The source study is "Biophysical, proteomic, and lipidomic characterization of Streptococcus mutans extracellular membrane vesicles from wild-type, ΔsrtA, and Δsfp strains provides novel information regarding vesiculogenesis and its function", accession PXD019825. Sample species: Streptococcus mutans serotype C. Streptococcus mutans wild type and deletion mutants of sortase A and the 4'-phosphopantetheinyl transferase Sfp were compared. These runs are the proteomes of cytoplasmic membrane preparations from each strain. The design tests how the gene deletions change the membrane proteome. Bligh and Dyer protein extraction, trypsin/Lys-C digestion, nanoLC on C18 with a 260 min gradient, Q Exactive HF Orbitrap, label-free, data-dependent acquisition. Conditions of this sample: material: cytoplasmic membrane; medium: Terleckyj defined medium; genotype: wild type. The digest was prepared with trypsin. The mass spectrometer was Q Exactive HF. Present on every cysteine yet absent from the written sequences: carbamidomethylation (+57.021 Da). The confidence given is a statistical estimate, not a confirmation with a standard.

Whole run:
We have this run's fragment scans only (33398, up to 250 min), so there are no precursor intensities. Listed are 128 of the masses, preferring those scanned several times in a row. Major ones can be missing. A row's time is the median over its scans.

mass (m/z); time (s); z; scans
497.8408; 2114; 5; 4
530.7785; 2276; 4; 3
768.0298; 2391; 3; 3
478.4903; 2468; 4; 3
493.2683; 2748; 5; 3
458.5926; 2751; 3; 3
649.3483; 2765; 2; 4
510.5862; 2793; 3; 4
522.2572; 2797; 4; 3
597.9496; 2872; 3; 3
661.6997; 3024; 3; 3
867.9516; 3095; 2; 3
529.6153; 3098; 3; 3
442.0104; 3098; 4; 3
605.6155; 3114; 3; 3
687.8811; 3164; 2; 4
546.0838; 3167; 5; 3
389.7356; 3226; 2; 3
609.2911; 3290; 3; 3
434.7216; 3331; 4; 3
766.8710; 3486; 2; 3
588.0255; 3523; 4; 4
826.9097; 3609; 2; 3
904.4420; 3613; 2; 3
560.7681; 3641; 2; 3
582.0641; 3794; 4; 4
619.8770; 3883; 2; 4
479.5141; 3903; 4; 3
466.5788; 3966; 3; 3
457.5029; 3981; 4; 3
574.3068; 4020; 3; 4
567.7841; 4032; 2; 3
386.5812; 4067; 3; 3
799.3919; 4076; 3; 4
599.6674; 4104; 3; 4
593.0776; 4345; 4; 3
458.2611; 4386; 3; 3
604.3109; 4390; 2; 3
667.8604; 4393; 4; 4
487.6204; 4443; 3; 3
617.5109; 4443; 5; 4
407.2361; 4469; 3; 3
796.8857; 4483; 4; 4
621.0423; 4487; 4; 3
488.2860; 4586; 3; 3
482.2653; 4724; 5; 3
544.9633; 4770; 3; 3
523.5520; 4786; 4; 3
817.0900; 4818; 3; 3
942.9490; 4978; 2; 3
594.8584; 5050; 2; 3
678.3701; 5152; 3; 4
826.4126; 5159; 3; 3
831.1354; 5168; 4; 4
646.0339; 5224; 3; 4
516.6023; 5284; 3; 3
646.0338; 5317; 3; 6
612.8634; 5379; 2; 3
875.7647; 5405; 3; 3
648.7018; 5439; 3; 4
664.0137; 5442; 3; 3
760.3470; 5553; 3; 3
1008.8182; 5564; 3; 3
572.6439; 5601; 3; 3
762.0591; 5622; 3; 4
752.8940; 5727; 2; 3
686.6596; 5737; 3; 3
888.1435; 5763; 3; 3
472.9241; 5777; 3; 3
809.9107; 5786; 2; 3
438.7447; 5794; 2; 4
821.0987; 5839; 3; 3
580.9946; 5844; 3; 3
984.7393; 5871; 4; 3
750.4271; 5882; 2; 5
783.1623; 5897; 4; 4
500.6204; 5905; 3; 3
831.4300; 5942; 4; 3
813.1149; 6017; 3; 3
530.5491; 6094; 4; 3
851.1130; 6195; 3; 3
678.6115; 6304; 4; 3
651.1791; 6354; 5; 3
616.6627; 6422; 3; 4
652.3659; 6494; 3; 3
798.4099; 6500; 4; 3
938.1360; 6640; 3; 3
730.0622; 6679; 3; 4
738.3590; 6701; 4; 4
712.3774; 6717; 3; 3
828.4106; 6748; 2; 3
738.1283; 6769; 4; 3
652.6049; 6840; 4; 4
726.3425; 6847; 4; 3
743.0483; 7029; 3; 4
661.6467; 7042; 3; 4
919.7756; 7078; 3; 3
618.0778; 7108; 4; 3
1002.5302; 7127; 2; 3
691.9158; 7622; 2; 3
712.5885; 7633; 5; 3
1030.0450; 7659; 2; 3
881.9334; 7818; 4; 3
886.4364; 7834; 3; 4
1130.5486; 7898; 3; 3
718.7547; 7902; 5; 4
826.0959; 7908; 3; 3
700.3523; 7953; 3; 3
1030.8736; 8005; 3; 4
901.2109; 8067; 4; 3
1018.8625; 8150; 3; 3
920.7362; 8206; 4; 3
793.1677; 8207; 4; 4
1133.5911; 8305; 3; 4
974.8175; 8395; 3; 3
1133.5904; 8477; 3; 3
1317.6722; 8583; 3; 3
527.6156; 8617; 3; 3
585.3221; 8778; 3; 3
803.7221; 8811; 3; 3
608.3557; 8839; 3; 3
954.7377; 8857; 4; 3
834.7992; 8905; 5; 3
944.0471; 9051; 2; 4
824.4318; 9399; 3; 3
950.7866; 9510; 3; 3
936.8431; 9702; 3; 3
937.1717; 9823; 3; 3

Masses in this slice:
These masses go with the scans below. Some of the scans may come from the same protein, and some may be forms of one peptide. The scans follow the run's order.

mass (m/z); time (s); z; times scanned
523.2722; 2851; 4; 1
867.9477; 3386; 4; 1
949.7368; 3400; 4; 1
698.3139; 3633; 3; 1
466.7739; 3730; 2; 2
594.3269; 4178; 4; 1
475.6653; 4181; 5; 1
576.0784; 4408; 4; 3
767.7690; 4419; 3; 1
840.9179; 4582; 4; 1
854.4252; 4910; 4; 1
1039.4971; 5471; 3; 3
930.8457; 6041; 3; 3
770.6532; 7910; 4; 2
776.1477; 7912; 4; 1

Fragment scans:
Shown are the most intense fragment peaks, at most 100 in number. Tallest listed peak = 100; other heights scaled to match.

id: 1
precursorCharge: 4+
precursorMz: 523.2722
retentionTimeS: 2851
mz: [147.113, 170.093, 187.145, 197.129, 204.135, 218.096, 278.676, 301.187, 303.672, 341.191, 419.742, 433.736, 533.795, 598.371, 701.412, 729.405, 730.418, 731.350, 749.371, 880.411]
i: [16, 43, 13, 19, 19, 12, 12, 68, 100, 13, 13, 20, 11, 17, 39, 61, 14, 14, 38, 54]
Assignment: NMVERAPVVTIMGHVDHGK (confidence 90%)
From: Translation initiation factor IF-2 (infB, Q8DVP9)
Assignments: y1 +K (147.113) | y2 +G (204.135) | y3 +H (341.191) | y7 (749.371) | y8 +M (880.411) | a2 (218.096)

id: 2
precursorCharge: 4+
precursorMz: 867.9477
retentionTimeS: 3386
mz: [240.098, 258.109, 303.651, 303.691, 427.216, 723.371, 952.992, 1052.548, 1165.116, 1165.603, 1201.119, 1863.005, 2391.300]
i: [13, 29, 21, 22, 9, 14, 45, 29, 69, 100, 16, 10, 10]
Assignment: EQPTVEAAATAAPQAQPQTVEQVTHPAAVDTRR (confidence 60%)
From: Translation initiation factor IF-2 (infB, Q8DVP9), if the peptide is right
Assignments: y17++ (952.992) | y19++ +AQ (1052.548) | y21++ +PQ (1165.116) | b2 +EQ (258.109) | b2-H2O (240.098) | PTVE internal (427.216)

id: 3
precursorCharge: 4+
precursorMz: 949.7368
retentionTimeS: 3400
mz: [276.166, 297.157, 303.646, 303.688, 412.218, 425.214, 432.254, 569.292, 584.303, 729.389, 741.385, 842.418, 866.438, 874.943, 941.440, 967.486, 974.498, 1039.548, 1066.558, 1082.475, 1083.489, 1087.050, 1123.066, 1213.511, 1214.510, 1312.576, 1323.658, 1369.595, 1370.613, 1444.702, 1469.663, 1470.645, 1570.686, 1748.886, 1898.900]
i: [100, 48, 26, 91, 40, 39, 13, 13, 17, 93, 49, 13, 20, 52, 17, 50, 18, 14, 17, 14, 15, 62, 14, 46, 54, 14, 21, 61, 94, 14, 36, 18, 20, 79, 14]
Assignment: LNQKEQPTVEAAATAAPQAQPQTVEQVTHPAAVDTR (confidence 90%)
From: Translation initiation factor IF-2 (infB, Q8DVP9)
Assignments: y2 +TR (276.166) | y7 (729.389) | y8 +H (866.438) | y9 +T (967.486) | y10 +V (1066.558) | y12 +EQ (1323.658) | y16 (1748.886) | y16++ (874.943) | y18++ +AQ (974.498) | y20++ +PQ (1087.050) | b6 (741.385) | b10++ (584.303) | y8-NH3++ (425.214) | APQ internal (297.157) | PTVEAA internal (569.292)

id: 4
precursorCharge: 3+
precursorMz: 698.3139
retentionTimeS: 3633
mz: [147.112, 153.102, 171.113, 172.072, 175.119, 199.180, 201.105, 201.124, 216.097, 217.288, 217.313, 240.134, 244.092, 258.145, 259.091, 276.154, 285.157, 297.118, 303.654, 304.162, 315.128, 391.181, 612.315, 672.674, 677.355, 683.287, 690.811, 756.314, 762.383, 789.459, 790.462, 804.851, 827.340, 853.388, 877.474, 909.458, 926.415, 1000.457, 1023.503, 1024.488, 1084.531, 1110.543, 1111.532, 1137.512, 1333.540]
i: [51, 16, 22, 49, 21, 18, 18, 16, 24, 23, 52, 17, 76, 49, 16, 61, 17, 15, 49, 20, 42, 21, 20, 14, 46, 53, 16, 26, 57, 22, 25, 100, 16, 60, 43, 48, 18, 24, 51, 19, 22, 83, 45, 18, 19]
Assignment: GLNEAPMAGDHFAVYEDEK (confidence 99%)
From: Translation initiation factor IF-2 (infB, Q8DVP9)
Assignments: y1 +K (147.112) | y2 +E (276.154) | y3 +D (391.181) | y5 +YE (683.287) | y7 +AV (853.388) | y8 +F (1000.457) | y9 +H (1137.512) | y12++ +AGD (690.811) | y13++ +M (756.314) | y14++ +P (804.851) | b2 +GL (171.113) | b3 +N (285.157) | y2-H2O (258.145) | b2-H2O (153.102) | AGD internal (244.092) | NEA-H2O internal (297.118) | NEA internal (315.128)

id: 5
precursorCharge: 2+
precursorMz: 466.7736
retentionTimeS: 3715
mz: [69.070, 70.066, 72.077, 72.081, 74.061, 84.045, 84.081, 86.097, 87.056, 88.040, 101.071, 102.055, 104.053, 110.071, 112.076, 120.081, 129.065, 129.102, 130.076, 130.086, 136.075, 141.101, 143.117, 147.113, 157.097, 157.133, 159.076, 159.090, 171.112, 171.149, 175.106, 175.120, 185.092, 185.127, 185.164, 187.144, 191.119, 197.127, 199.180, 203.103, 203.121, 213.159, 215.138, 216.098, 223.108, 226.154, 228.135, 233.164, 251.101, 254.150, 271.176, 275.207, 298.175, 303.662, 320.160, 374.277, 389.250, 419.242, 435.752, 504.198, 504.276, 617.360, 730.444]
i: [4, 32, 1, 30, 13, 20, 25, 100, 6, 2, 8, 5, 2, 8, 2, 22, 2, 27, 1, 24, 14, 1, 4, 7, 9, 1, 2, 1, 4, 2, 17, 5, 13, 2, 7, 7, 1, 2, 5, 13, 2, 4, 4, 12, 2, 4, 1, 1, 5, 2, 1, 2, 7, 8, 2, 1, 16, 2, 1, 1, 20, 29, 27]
Assignment: TTLLDTLR (confidence 99%)
From: Translation initiation factor IF-2 (infB, Q8DVP9)
Assignments: y1 +R (175.120) | y3 +TL (389.250) | y4 +D (504.276) | y5 +L (617.360) | y6 +L (730.444) | b2 +TT (203.103) | y2-NH3 (271.176) | b2-H2O (185.092) | b3-H2O (298.175) | a1 (74.061) | a2 (175.106) | TL-CO internal (187.144) | TL-H2O internal (197.127) | TL internal (215.138) | imm L/I (86.097) | imm D (88.040)

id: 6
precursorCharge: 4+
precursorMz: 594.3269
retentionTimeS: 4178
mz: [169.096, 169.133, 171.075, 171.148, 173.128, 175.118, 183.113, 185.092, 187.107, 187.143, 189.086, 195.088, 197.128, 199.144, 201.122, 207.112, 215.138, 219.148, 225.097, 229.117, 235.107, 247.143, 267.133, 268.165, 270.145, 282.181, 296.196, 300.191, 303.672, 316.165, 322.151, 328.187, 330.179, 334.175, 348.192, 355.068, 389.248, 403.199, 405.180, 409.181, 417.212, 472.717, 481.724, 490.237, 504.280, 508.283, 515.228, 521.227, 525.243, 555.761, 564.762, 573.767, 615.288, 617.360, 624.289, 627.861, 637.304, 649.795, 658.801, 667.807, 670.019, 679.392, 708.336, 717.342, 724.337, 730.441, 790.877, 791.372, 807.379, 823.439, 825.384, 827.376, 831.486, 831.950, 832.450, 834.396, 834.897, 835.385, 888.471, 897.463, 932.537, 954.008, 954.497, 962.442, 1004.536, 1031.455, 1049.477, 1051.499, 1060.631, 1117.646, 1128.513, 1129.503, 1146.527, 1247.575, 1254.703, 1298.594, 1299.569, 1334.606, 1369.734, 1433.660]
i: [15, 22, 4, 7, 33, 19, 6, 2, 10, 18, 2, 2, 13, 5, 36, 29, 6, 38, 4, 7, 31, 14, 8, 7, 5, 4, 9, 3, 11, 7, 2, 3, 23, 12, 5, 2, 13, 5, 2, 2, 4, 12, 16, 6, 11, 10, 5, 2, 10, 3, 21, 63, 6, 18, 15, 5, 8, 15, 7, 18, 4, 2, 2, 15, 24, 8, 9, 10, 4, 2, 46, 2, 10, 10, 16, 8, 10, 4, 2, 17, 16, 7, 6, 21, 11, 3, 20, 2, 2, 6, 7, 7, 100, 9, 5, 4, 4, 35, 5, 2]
Against scan 5, the neutral mass is about 1441.75 Da heavier. The peaks in common include that scan's y1, y3, y4, y5 and y6.
Assignment: APVVTIMGHVDHGKTTLLDTLR (confidence 99%)
From: Translation initiation factor IF-2 (infB, Q8DVP9)
Assignments: y1 +R (175.118) | y3 +TL (389.248) | y4 +D (504.280) | y5 +L (617.360) | y6 +L (730.441) | y7 +T (831.486) | y8 +T (932.537) | y9 +K (1060.631) | y10 +G (1117.646) | y11 +H (1254.703) | y11++ (627.861) | y12 +D (1369.734) | y15++ +GHV (831.950) | y16++ +M (897.463) | y17++ +I (954.008) | y18++ +T (1004.536) | y18+++ (670.019) | b2 +AP (169.096) | b3 +V (268.165) | y15-NH3++ (823.439) | b9-H2O (888.471) | y15++ M+1 (832.450)
Looks chimeric with: ISFVSTPSHTSFWER/3 at m/z 594.29, with b2 (201.122) | b3 (348.192) | y3 (490.237) | y4 (637.304) | y5 (724.337) | y6 (825.384) | y7 (962.442) | y8 (1049.477) | y9 (1146.527) | y10 (1247.575) | y11 (1334.606)

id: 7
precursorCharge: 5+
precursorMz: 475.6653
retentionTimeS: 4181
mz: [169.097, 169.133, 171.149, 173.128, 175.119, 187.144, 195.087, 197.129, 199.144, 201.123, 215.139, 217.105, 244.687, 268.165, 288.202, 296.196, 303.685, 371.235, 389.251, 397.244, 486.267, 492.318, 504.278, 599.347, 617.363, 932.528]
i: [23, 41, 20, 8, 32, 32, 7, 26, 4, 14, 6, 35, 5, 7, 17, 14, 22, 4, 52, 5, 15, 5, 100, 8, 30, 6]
Same neutral mass as scan 6, in a different charge state and at about the same time. The peaks in common include scan 6's b2, b3, y1, y3, y4, y5 and y8.
Assignment: APVVTIMGHVDHGKTTLLDTLR (confidence 90%)
From: Translation initiation factor IF-2 (infB, Q8DVP9)
Assignments: y1 +R (175.119) | y2 +L (288.202) | y3 +T (389.251) | y4 +D (504.278) | y5 +L (617.363) | y8 +TTL (932.528) | b2 +AP (169.097) | b3 +V (268.165) | y3-H2O (371.235) | y4-H2O (486.267) | y5-H2O (599.347) | PV-CO internal (169.133) | VV-CO internal (171.149) | VT-CO internal (173.128) | TI-CO internal (187.144) | GH internal (195.087) | PV internal (197.129) | VV internal (199.144) | VT internal (201.123) | TI internal (215.139) | PVV internal (296.196) | PVVT internal (397.244)

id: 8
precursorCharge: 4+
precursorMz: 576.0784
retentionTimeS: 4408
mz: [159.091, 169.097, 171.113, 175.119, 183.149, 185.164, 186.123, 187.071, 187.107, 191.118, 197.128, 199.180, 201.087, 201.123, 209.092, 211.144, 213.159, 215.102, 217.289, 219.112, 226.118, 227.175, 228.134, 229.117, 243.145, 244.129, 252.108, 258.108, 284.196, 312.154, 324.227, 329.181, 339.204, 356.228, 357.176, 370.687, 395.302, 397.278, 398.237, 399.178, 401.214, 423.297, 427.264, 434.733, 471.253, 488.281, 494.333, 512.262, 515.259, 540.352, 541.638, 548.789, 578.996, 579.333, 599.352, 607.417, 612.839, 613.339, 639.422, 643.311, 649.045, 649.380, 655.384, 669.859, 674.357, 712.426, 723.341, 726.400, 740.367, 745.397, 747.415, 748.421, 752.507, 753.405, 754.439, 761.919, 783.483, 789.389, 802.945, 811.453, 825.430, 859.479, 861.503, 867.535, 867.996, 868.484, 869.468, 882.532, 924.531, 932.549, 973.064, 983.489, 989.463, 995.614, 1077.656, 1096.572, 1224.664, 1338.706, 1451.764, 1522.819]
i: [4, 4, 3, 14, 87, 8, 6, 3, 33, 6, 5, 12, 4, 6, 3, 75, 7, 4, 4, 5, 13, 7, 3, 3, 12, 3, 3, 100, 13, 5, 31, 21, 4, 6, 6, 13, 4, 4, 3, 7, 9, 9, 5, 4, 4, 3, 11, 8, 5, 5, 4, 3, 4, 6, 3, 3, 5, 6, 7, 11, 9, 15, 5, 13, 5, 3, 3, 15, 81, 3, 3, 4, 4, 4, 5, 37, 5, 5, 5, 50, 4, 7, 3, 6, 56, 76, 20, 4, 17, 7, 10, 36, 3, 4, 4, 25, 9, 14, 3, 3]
Assignment: AADVPIIVAINKIDKPGANPER (confidence 99%)
From: Translation initiation factor IF-2 (infB, Q8DVP9)
Assignments: y1 +R (175.119) | y3 +PE (401.214) | y4 +N (515.259) | y6 +GA (643.311) | y7 +P (740.367) | y7++ (370.687) | y8++ +K (434.733) | y9 +D (983.489) | y10 +I (1096.572) | y10++ (548.789) | y11 +K (1224.664) | y11++ (612.839) | y12 +N (1338.706) | y12++ (669.859) | y13++ +I (726.400) | y14 +A (1522.819) | y14++ (761.919) | y15++ +V (811.453) | y16++ +I (867.996) | y16+++ (578.996) | y17++ +I (924.531) | y18++ +P (973.064) | y18+++ (649.045) | b3 +AAD (258.108) | b4 +V (357.176) | y7-NH3 (723.341) | y14-NH3++ (753.405) | y15-NH3++ (802.945) | y16-NH3++ (859.479) | a4 (329.181) | VA internal (171.113) | PI-CO internal (183.149) | IV-CO internal (185.164) | AD internal (187.071) | DV-CO internal (187.107) | VP internal (197.128) | II-CO internal (199.180) | ID-CO internal (201.123) | PI internal (211.144) | IV internal (213.159) | DV internal (215.102) | PGA internal (226.118) | II internal (227.175) | IN internal (228.134) | ID internal (229.117) | NK internal (243.145) | DK internal (244.129) | IVA internal (284.196) | DVP internal (312.154) | PII internal (324.227) | INK internal (356.228) | IIVA internal (397.278) | VAIN internal (398.237) | VPII internal (423.297) | AINK internal (427.264) | NKID internal (471.253) | PIIVA internal (494.333) | PIIVAI internal (607.417) | y16+++ M+1 (579.333) | y11++ M+1 (613.339) | y18+++ M+1 (649.380)

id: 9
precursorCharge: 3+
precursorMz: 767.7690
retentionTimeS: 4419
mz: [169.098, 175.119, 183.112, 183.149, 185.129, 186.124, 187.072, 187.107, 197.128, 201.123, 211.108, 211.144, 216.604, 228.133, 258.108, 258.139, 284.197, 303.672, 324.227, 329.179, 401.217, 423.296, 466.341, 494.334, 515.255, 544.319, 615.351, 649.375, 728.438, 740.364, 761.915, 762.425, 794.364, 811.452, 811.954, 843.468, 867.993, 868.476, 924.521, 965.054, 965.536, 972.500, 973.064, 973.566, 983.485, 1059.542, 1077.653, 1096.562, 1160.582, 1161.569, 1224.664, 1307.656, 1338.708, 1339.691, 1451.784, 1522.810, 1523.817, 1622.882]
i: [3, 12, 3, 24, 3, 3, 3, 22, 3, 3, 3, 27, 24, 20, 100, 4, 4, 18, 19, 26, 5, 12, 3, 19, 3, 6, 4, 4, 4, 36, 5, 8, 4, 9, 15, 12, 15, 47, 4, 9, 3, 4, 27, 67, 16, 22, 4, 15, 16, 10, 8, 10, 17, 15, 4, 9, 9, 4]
Same neutral mass as scan 8, in a different charge state and at about the same time. Recurring here: scan 8's y11, y12, y14, y14++, y15++, y16++, y17++ and y18++.
Assignment: AADVPIIVAINKIDKPGANPER (confidence 99%)
From: Translation initiation factor IF-2 (infB, Q8DVP9)
Assignments: y1 +R (175.119) | y3 +PE (401.217) | y4 +N (515.255) | y7 +PGA (740.364) | y9 +DK (983.485) | y10 +I (1096.562) | y11 +K (1224.664) | y12 +N (1338.708) | y13 +I (1451.784) | y14 +A (1522.810) | y14++ (761.915) | y15++ +V (811.452) | y16++ +I (867.993) | y17++ +I (924.521) | y18++ +P (973.064) | b3 +AAD (258.108) | PI-CO internal (183.149) | AI internal (185.129) | AD internal (187.072) | VP internal (197.128) | PI internal (211.144) | IN internal (228.133) | IVA internal (284.197) | PII internal (324.227) | VPII internal (423.296) | PIIVA internal (494.334) | y15++ M+1 (811.954) | y14 M+1 (1523.817)

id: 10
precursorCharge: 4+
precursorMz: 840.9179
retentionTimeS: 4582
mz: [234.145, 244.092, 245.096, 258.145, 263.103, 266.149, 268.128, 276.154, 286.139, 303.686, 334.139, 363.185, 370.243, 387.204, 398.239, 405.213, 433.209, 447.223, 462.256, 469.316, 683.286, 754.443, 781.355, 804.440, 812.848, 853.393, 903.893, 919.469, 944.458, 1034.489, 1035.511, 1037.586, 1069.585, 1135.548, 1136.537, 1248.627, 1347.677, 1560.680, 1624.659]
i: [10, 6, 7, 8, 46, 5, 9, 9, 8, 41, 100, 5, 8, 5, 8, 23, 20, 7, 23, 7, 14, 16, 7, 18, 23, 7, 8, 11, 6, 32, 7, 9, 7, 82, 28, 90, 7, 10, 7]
Assignment: VKVAAPSTPVSITGLNEAPM[Oxidation]AGDHFAVYEDEK via the M+1 peak (confidence 55%)
From: Translation initiation factor IF-2 (infB, Q8DVP9), if the peptide is right
Assignments: y2 +EK (276.154) | y5 +YED (683.286) | y7 +AV (853.393) | y14++ (812.848) | b5 (469.316) | b8 +PST (754.443) | b11 +PVS (1037.586) | y2-H2O (258.145)

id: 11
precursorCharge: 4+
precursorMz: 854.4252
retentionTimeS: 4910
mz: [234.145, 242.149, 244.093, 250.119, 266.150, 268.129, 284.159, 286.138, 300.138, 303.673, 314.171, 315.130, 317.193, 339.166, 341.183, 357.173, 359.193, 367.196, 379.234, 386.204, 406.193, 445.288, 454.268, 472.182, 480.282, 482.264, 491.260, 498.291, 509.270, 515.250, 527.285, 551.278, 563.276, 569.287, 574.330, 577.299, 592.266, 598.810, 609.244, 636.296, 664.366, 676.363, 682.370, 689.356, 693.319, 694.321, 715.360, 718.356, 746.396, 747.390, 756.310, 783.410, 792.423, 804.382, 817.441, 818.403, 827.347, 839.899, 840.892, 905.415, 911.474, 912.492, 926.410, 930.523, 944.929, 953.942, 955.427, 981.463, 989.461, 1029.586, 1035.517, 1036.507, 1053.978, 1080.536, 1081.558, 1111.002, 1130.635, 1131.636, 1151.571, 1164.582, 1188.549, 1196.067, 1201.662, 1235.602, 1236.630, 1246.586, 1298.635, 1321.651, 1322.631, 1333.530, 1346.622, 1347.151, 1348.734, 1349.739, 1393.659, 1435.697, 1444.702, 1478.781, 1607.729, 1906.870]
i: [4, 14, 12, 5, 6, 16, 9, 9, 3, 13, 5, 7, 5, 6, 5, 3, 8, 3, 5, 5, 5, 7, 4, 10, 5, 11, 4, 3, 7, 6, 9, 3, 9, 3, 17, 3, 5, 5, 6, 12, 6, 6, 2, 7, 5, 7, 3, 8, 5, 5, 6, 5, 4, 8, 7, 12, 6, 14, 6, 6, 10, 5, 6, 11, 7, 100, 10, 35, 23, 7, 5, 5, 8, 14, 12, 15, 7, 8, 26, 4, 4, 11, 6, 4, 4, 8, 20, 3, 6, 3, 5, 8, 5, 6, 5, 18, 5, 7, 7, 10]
Assignment: VAAPSTPVSITGLNEAPMAGDHFAVYEDEKAAR (confidence 99%)
From: Translation initiation factor IF-2 (infB, Q8DVP9)
Assignments: y3 +AAR (317.193) | y4 +K (445.288) | y5 +E (574.330) | y6 +D (689.356) | y7 +E (818.403) | y8 +Y (981.463) | y9 +V (1080.536) | y10 +A (1151.571) | y11 +F (1298.635) | y12 +H (1435.697) | y12++ (718.356) | y14 +GD (1607.729) | y14++ (804.382) | y15++ +A (839.899) | y16++ +M (905.415) | y17 +P (1906.870) | y17++ (953.942) | y17+++ (636.296) | y18++ +A (989.461) | y19++ +E (1053.978) | y20++ +N (1111.002) | y22++ +GL (1196.067) | y23++ +T (1246.586) | y25++ +SI (1346.622) | y27++ +PV (1444.702) | b3 +VAA (242.149) | b6 +PST (527.285) | y17-H2O++ (944.929) | b6-H2O (509.270) | b9-H2O (792.423) | NE internal (244.093) | PVS-H2O internal (266.150) | PST-H2O internal (268.129) | PVS internal (284.159) | PST internal (286.138) | APM internal (300.138) | NEA internal (315.130) | SITG internal (359.193) | TGLN internal (386.204) | PSTPV internal (482.264) | PVSIT internal (498.291) | PMAGDH internal (609.244)

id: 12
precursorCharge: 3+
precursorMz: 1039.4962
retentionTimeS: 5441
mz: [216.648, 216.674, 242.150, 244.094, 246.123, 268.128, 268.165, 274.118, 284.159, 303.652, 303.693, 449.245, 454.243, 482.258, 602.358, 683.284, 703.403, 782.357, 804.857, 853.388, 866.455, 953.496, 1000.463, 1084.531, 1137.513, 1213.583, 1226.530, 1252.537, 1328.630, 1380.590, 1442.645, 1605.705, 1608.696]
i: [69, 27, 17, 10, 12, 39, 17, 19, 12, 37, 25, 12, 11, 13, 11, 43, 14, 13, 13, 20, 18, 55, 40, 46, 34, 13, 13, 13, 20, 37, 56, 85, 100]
Relative to scan 11, this peptide measures about 298.20 Da lighter. Recurring here: that scan's b3. Shifted by that mass, divided by the ion's charge: that scan's y12 to 1137.513 (y9 here), y17 to 1608.696 (y14 here), y17++ to 804.857 (y14++ here).
Assignment: VAAPSTPVSITGLNEAPMAGDHFAVYEDEK (confidence 90%)
From: Translation initiation factor IF-2 (infB, Q8DVP9)
Assignments: y5 (683.284) | y6 +V (782.357) | y7 +A (853.388) | y8 +F (1000.463) | y9 +H (1137.513) | y10 +D (1252.537) | y12 +AG (1380.590) | y14 +PM (1608.696) | y14++ (804.857) | b3 +VAA (242.150) | AGD internal (244.094) | PVS internal (284.159) | PSTPV internal (482.258)
Looks chimeric with: VVSWYDNEMSYTSQLVR/2 at m/z 1038.99, with y5 (602.358) | y6 (703.403) | y8 (953.496) | y10 (1213.583) | y12 (1442.645) | y13 (1605.705)

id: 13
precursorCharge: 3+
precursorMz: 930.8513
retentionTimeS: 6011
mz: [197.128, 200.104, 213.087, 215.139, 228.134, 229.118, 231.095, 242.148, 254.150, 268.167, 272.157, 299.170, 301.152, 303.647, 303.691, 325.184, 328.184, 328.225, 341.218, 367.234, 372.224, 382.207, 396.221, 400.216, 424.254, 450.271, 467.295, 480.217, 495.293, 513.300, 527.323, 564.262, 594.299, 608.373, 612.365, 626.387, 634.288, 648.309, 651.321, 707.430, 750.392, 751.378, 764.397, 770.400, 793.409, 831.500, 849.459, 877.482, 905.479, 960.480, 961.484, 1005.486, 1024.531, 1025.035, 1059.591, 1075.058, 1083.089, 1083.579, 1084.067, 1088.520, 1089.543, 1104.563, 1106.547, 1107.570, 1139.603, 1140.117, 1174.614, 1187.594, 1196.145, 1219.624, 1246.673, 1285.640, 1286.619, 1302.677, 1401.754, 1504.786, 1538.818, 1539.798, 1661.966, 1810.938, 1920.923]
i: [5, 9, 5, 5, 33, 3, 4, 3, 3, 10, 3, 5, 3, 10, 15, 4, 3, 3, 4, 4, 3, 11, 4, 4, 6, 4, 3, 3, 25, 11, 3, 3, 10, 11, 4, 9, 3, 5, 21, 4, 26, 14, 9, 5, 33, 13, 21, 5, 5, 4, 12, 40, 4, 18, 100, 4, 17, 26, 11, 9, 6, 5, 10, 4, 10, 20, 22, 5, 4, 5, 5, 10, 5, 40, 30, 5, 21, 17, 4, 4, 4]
Assignment: GAVATLLVQQGTLHVQDPIVVGNTFGR (confidence 99%)
From: Translation initiation factor IF-2 (infB, Q8DVP9)
Assignments: y5 (594.299) | y6 +G (651.321) | y7 +V (750.392) | y8 +V (849.459) | y10 +PI (1059.591) | y11 +D (1174.614) | y12 +Q (1302.677) | y13 +V (1401.754) | y14 +H (1538.818) | y17++ +GTL (905.479) | y20++ +VQQ (1083.089) | y21++ +L (1139.603) | y22++ +L (1196.145) | y23++ +T (1246.673) | b3 +GAV (228.134) | b4 +A (299.170) | b5 +T (400.216) | b6 +L (513.300) | b7 +L (626.387) | y6-NH3 (634.288) | y12-NH3 (1285.640) | y19-H2O++ (1024.531) | y19-NH3++ (1025.035) | b5-H2O (382.207) | b6-H2O (495.293) | b7-H2O (608.373) | a5 (372.224) | TL-H2O internal (197.128) | DP internal (213.087) | TL internal (215.139) | AVA internal (242.148) | TLL internal (328.225) | LVQ internal (341.218) | HVQD internal (480.217)

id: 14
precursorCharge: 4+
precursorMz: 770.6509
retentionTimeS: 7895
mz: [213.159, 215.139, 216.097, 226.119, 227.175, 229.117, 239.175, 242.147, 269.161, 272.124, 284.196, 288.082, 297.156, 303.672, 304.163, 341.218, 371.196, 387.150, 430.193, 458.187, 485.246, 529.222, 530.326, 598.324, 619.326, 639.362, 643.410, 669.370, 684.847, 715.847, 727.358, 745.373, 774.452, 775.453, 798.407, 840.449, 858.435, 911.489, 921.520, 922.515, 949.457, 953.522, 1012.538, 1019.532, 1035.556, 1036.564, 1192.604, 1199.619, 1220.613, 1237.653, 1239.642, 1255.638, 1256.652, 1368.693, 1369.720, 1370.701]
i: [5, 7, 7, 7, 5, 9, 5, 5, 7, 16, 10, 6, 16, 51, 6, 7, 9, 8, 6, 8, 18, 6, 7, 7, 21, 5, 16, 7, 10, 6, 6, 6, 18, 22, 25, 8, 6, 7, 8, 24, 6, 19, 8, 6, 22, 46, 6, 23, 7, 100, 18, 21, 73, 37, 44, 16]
Assignment: GASVTDITILIVAADDGVMPQTIEAINHSK (confidence 90%)
From: Translation initiation factor IF-2 (infB, Q8DVP9)
Assignments: y4 (485.246) | y5 +I (598.324) | y6 +A (669.370) | y7 +E (798.407) | y8 +I (911.489) | y9 +T (1012.538) | y11 +PQ (1237.653) | y11++ (619.326) | y12 +M (1368.693) | y12++ (684.847) | b3 +GAS (216.097) | b8 (745.373) | y11-NH3 (1220.613) | b4-H2O (297.156) | b8-H2O (727.358) | b9-H2O (840.449) | b10-H2O (953.522) | VAA internal (242.147) | DGV internal (272.124) | IVA internal (284.196) | DDG internal (288.082) | DDGV internal (387.150)

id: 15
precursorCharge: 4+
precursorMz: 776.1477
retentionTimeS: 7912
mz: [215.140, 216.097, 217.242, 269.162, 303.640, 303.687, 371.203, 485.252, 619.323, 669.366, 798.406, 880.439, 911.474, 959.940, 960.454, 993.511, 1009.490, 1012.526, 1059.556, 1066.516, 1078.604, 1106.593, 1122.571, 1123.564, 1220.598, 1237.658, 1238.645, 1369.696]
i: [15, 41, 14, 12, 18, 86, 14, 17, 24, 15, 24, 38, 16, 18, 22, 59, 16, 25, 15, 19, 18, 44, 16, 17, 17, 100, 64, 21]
Assignment: GASVTDITILIVAADDGVMPQTIEAINHSK plus a sodium ion in place of a proton (+21.982 Da), site not determined (confidence 40%)
From: Translation initiation factor IF-2 (infB, Q8DVP9), if the peptide is right
Assignments: y3 +HSK (371.203) | y4 +N (485.252) | y6 +AI (669.366) | y7 +E (798.406) | y9 +TI (1012.526) | y11 +PQ (1237.658) | y11++ (619.323) | y18++ (959.940) | y19++ +V (1009.490) | y21++ +LI (1122.571) | b3 +GAS (216.097) | y10-NH3 (1123.564) | IT internal (215.140)

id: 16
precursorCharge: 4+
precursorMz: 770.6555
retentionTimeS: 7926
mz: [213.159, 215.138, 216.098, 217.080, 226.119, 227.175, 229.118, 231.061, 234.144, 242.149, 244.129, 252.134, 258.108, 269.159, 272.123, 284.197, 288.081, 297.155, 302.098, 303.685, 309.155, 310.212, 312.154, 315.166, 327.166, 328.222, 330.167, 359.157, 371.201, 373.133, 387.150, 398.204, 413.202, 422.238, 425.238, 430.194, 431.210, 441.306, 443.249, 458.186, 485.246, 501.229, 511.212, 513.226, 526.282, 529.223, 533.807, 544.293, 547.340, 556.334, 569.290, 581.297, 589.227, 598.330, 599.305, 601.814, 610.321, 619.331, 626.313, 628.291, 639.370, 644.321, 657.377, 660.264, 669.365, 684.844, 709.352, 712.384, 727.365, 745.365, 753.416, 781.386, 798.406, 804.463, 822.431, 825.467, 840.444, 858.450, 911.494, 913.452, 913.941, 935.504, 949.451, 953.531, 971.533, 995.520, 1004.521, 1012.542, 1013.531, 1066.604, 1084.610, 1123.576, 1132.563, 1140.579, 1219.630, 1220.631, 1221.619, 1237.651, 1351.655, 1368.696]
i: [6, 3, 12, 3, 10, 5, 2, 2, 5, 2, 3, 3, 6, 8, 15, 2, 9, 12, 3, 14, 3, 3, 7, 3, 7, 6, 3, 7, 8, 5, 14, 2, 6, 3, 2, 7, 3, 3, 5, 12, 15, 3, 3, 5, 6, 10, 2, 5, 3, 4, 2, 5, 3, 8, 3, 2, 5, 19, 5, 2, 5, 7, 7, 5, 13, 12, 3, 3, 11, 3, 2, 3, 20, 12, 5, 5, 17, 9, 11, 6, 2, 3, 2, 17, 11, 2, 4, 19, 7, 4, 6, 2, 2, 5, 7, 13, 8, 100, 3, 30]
Same precursor as scan 14. Shared peaks include that scan's y6, y7, y8, y9, y11, y11++, y12 and y12++.
Assignment: GASVTDITILIVAADDGVMPQTIEAINHSK (confidence 99%)
From: Translation initiation factor IF-2 (infB, Q8DVP9)
Assignments: y2 +SK (234.144) | y3 +H (371.201) | y4 +N (485.246) | y5 +I (598.330) | y6 +A (669.365) | y7 +E (798.406) | y8 +I (911.494) | y9 +T (1012.542) | y10 +Q (1140.579) | y11 +P (1237.651) | y11++ (619.331) | y12 +M (1368.696) | y12++ (684.844) | y17++ (913.452) | b3 +GAS (216.098) | b4 +V (315.166) | b7 +TDI (644.321) | b8 +T (745.365) | b9 +I (858.450) | b10 +L (971.533) | b11 +I (1084.610) | y5-NH3 (581.297) | y7-NH3 (781.386) | y9-NH3 (995.520) | y10-NH3 (1123.576) | y11-H2O (1219.630) | y11-NH3 (1220.631) | y11-H2O++ (610.321) | y12-NH3 (1351.655) | b4-H2O (297.155) | b5-H2O (398.204) | b6-H2O (513.226) | b7-H2O (626.313) | b8-H2O (727.365) | b9-H2O (840.444) | b10-H2O (953.531) | b11-H2O (1066.604) | IV internal (213.159) | IT internal (215.138) | TD internal (217.080) | PQ internal (226.119) | IL internal (227.175) | DI internal (229.118) | DD internal (231.061) | VAA internal (242.149) | AAD internal (258.108) | DGV internal (272.123) | IVA internal (284.197) | DDG internal (288.081) | ADD internal (302.098) | PQT-H2O internal (309.155) | ITI-H2O internal (310.212) | TDI-H2O internal (312.154) | PQT internal (327.166) | ITI internal (328.222) | TDI internal (330.167) | AADD internal (373.133) | DDGV internal (387.150) | TDIT internal (431.210) | ITIL internal (441.306) | DITI internal (443.249) | PQTIE internal (569.290)

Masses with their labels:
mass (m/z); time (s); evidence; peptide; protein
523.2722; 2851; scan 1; NMVERAPVVTIMGHVDHGK; infB
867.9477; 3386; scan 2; EQPTVEAAATAAPQAQPQTVEQVTHPAAVDTRR (uncertain); infB, if the peptide is right
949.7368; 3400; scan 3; LNQKEQPTVEAAATAAPQAQPQTVEQVTHPAAVDTR; infB
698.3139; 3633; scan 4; GLNEAPMAGDHFAVYEDEK; infB
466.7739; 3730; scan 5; TTLLDTLR; infB
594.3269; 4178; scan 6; APVVTIMGHVDHGKTTLLDTLR; infB
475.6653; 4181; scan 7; APVVTIMGHVDHGKTTLLDTLR; infB
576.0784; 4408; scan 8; AADVPIIVAINKIDKPGANPER; infB
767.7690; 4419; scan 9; AADVPIIVAINKIDKPGANPER; infB
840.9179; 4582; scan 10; VKVAAPSTPVSITGLNEAPM[Oxidation]AGDHFAVYEDEK via the M+1 peak (uncertain); infB, if the peptide is right
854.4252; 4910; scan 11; VAAPSTPVSITGLNEAPMAGDHFAVYEDEKAAR; infB
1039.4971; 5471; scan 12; VAAPSTPVSITGLNEAPMAGDHFAVYEDEK; infB
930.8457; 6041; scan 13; GAVATLLVQQGTLHVQDPIVVGNTFGR; infB
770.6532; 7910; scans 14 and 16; GASVTDITILIVAADDGVMPQTIEAINHSK; infB
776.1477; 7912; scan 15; GASVTDITILIVAADDGVMPQTIEAINHSK and a sodium ion in place of a proton (+21.982 Da), position not fixed by the fragments (only a guess); infB, if the peptide is right

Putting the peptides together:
- Scans 1, 3, 4, 5, 6, 7, 8, 9, 11, 12, 13, 14 and 16: 10 peptides of Translation initiation factor IF-2 (infB, Q8DVP9). These scans cover residues 224-259, 415-441, 487-538, 608-634 and 648-680 of its 916 residues. Scans 2, 10 and 15 may belong here too.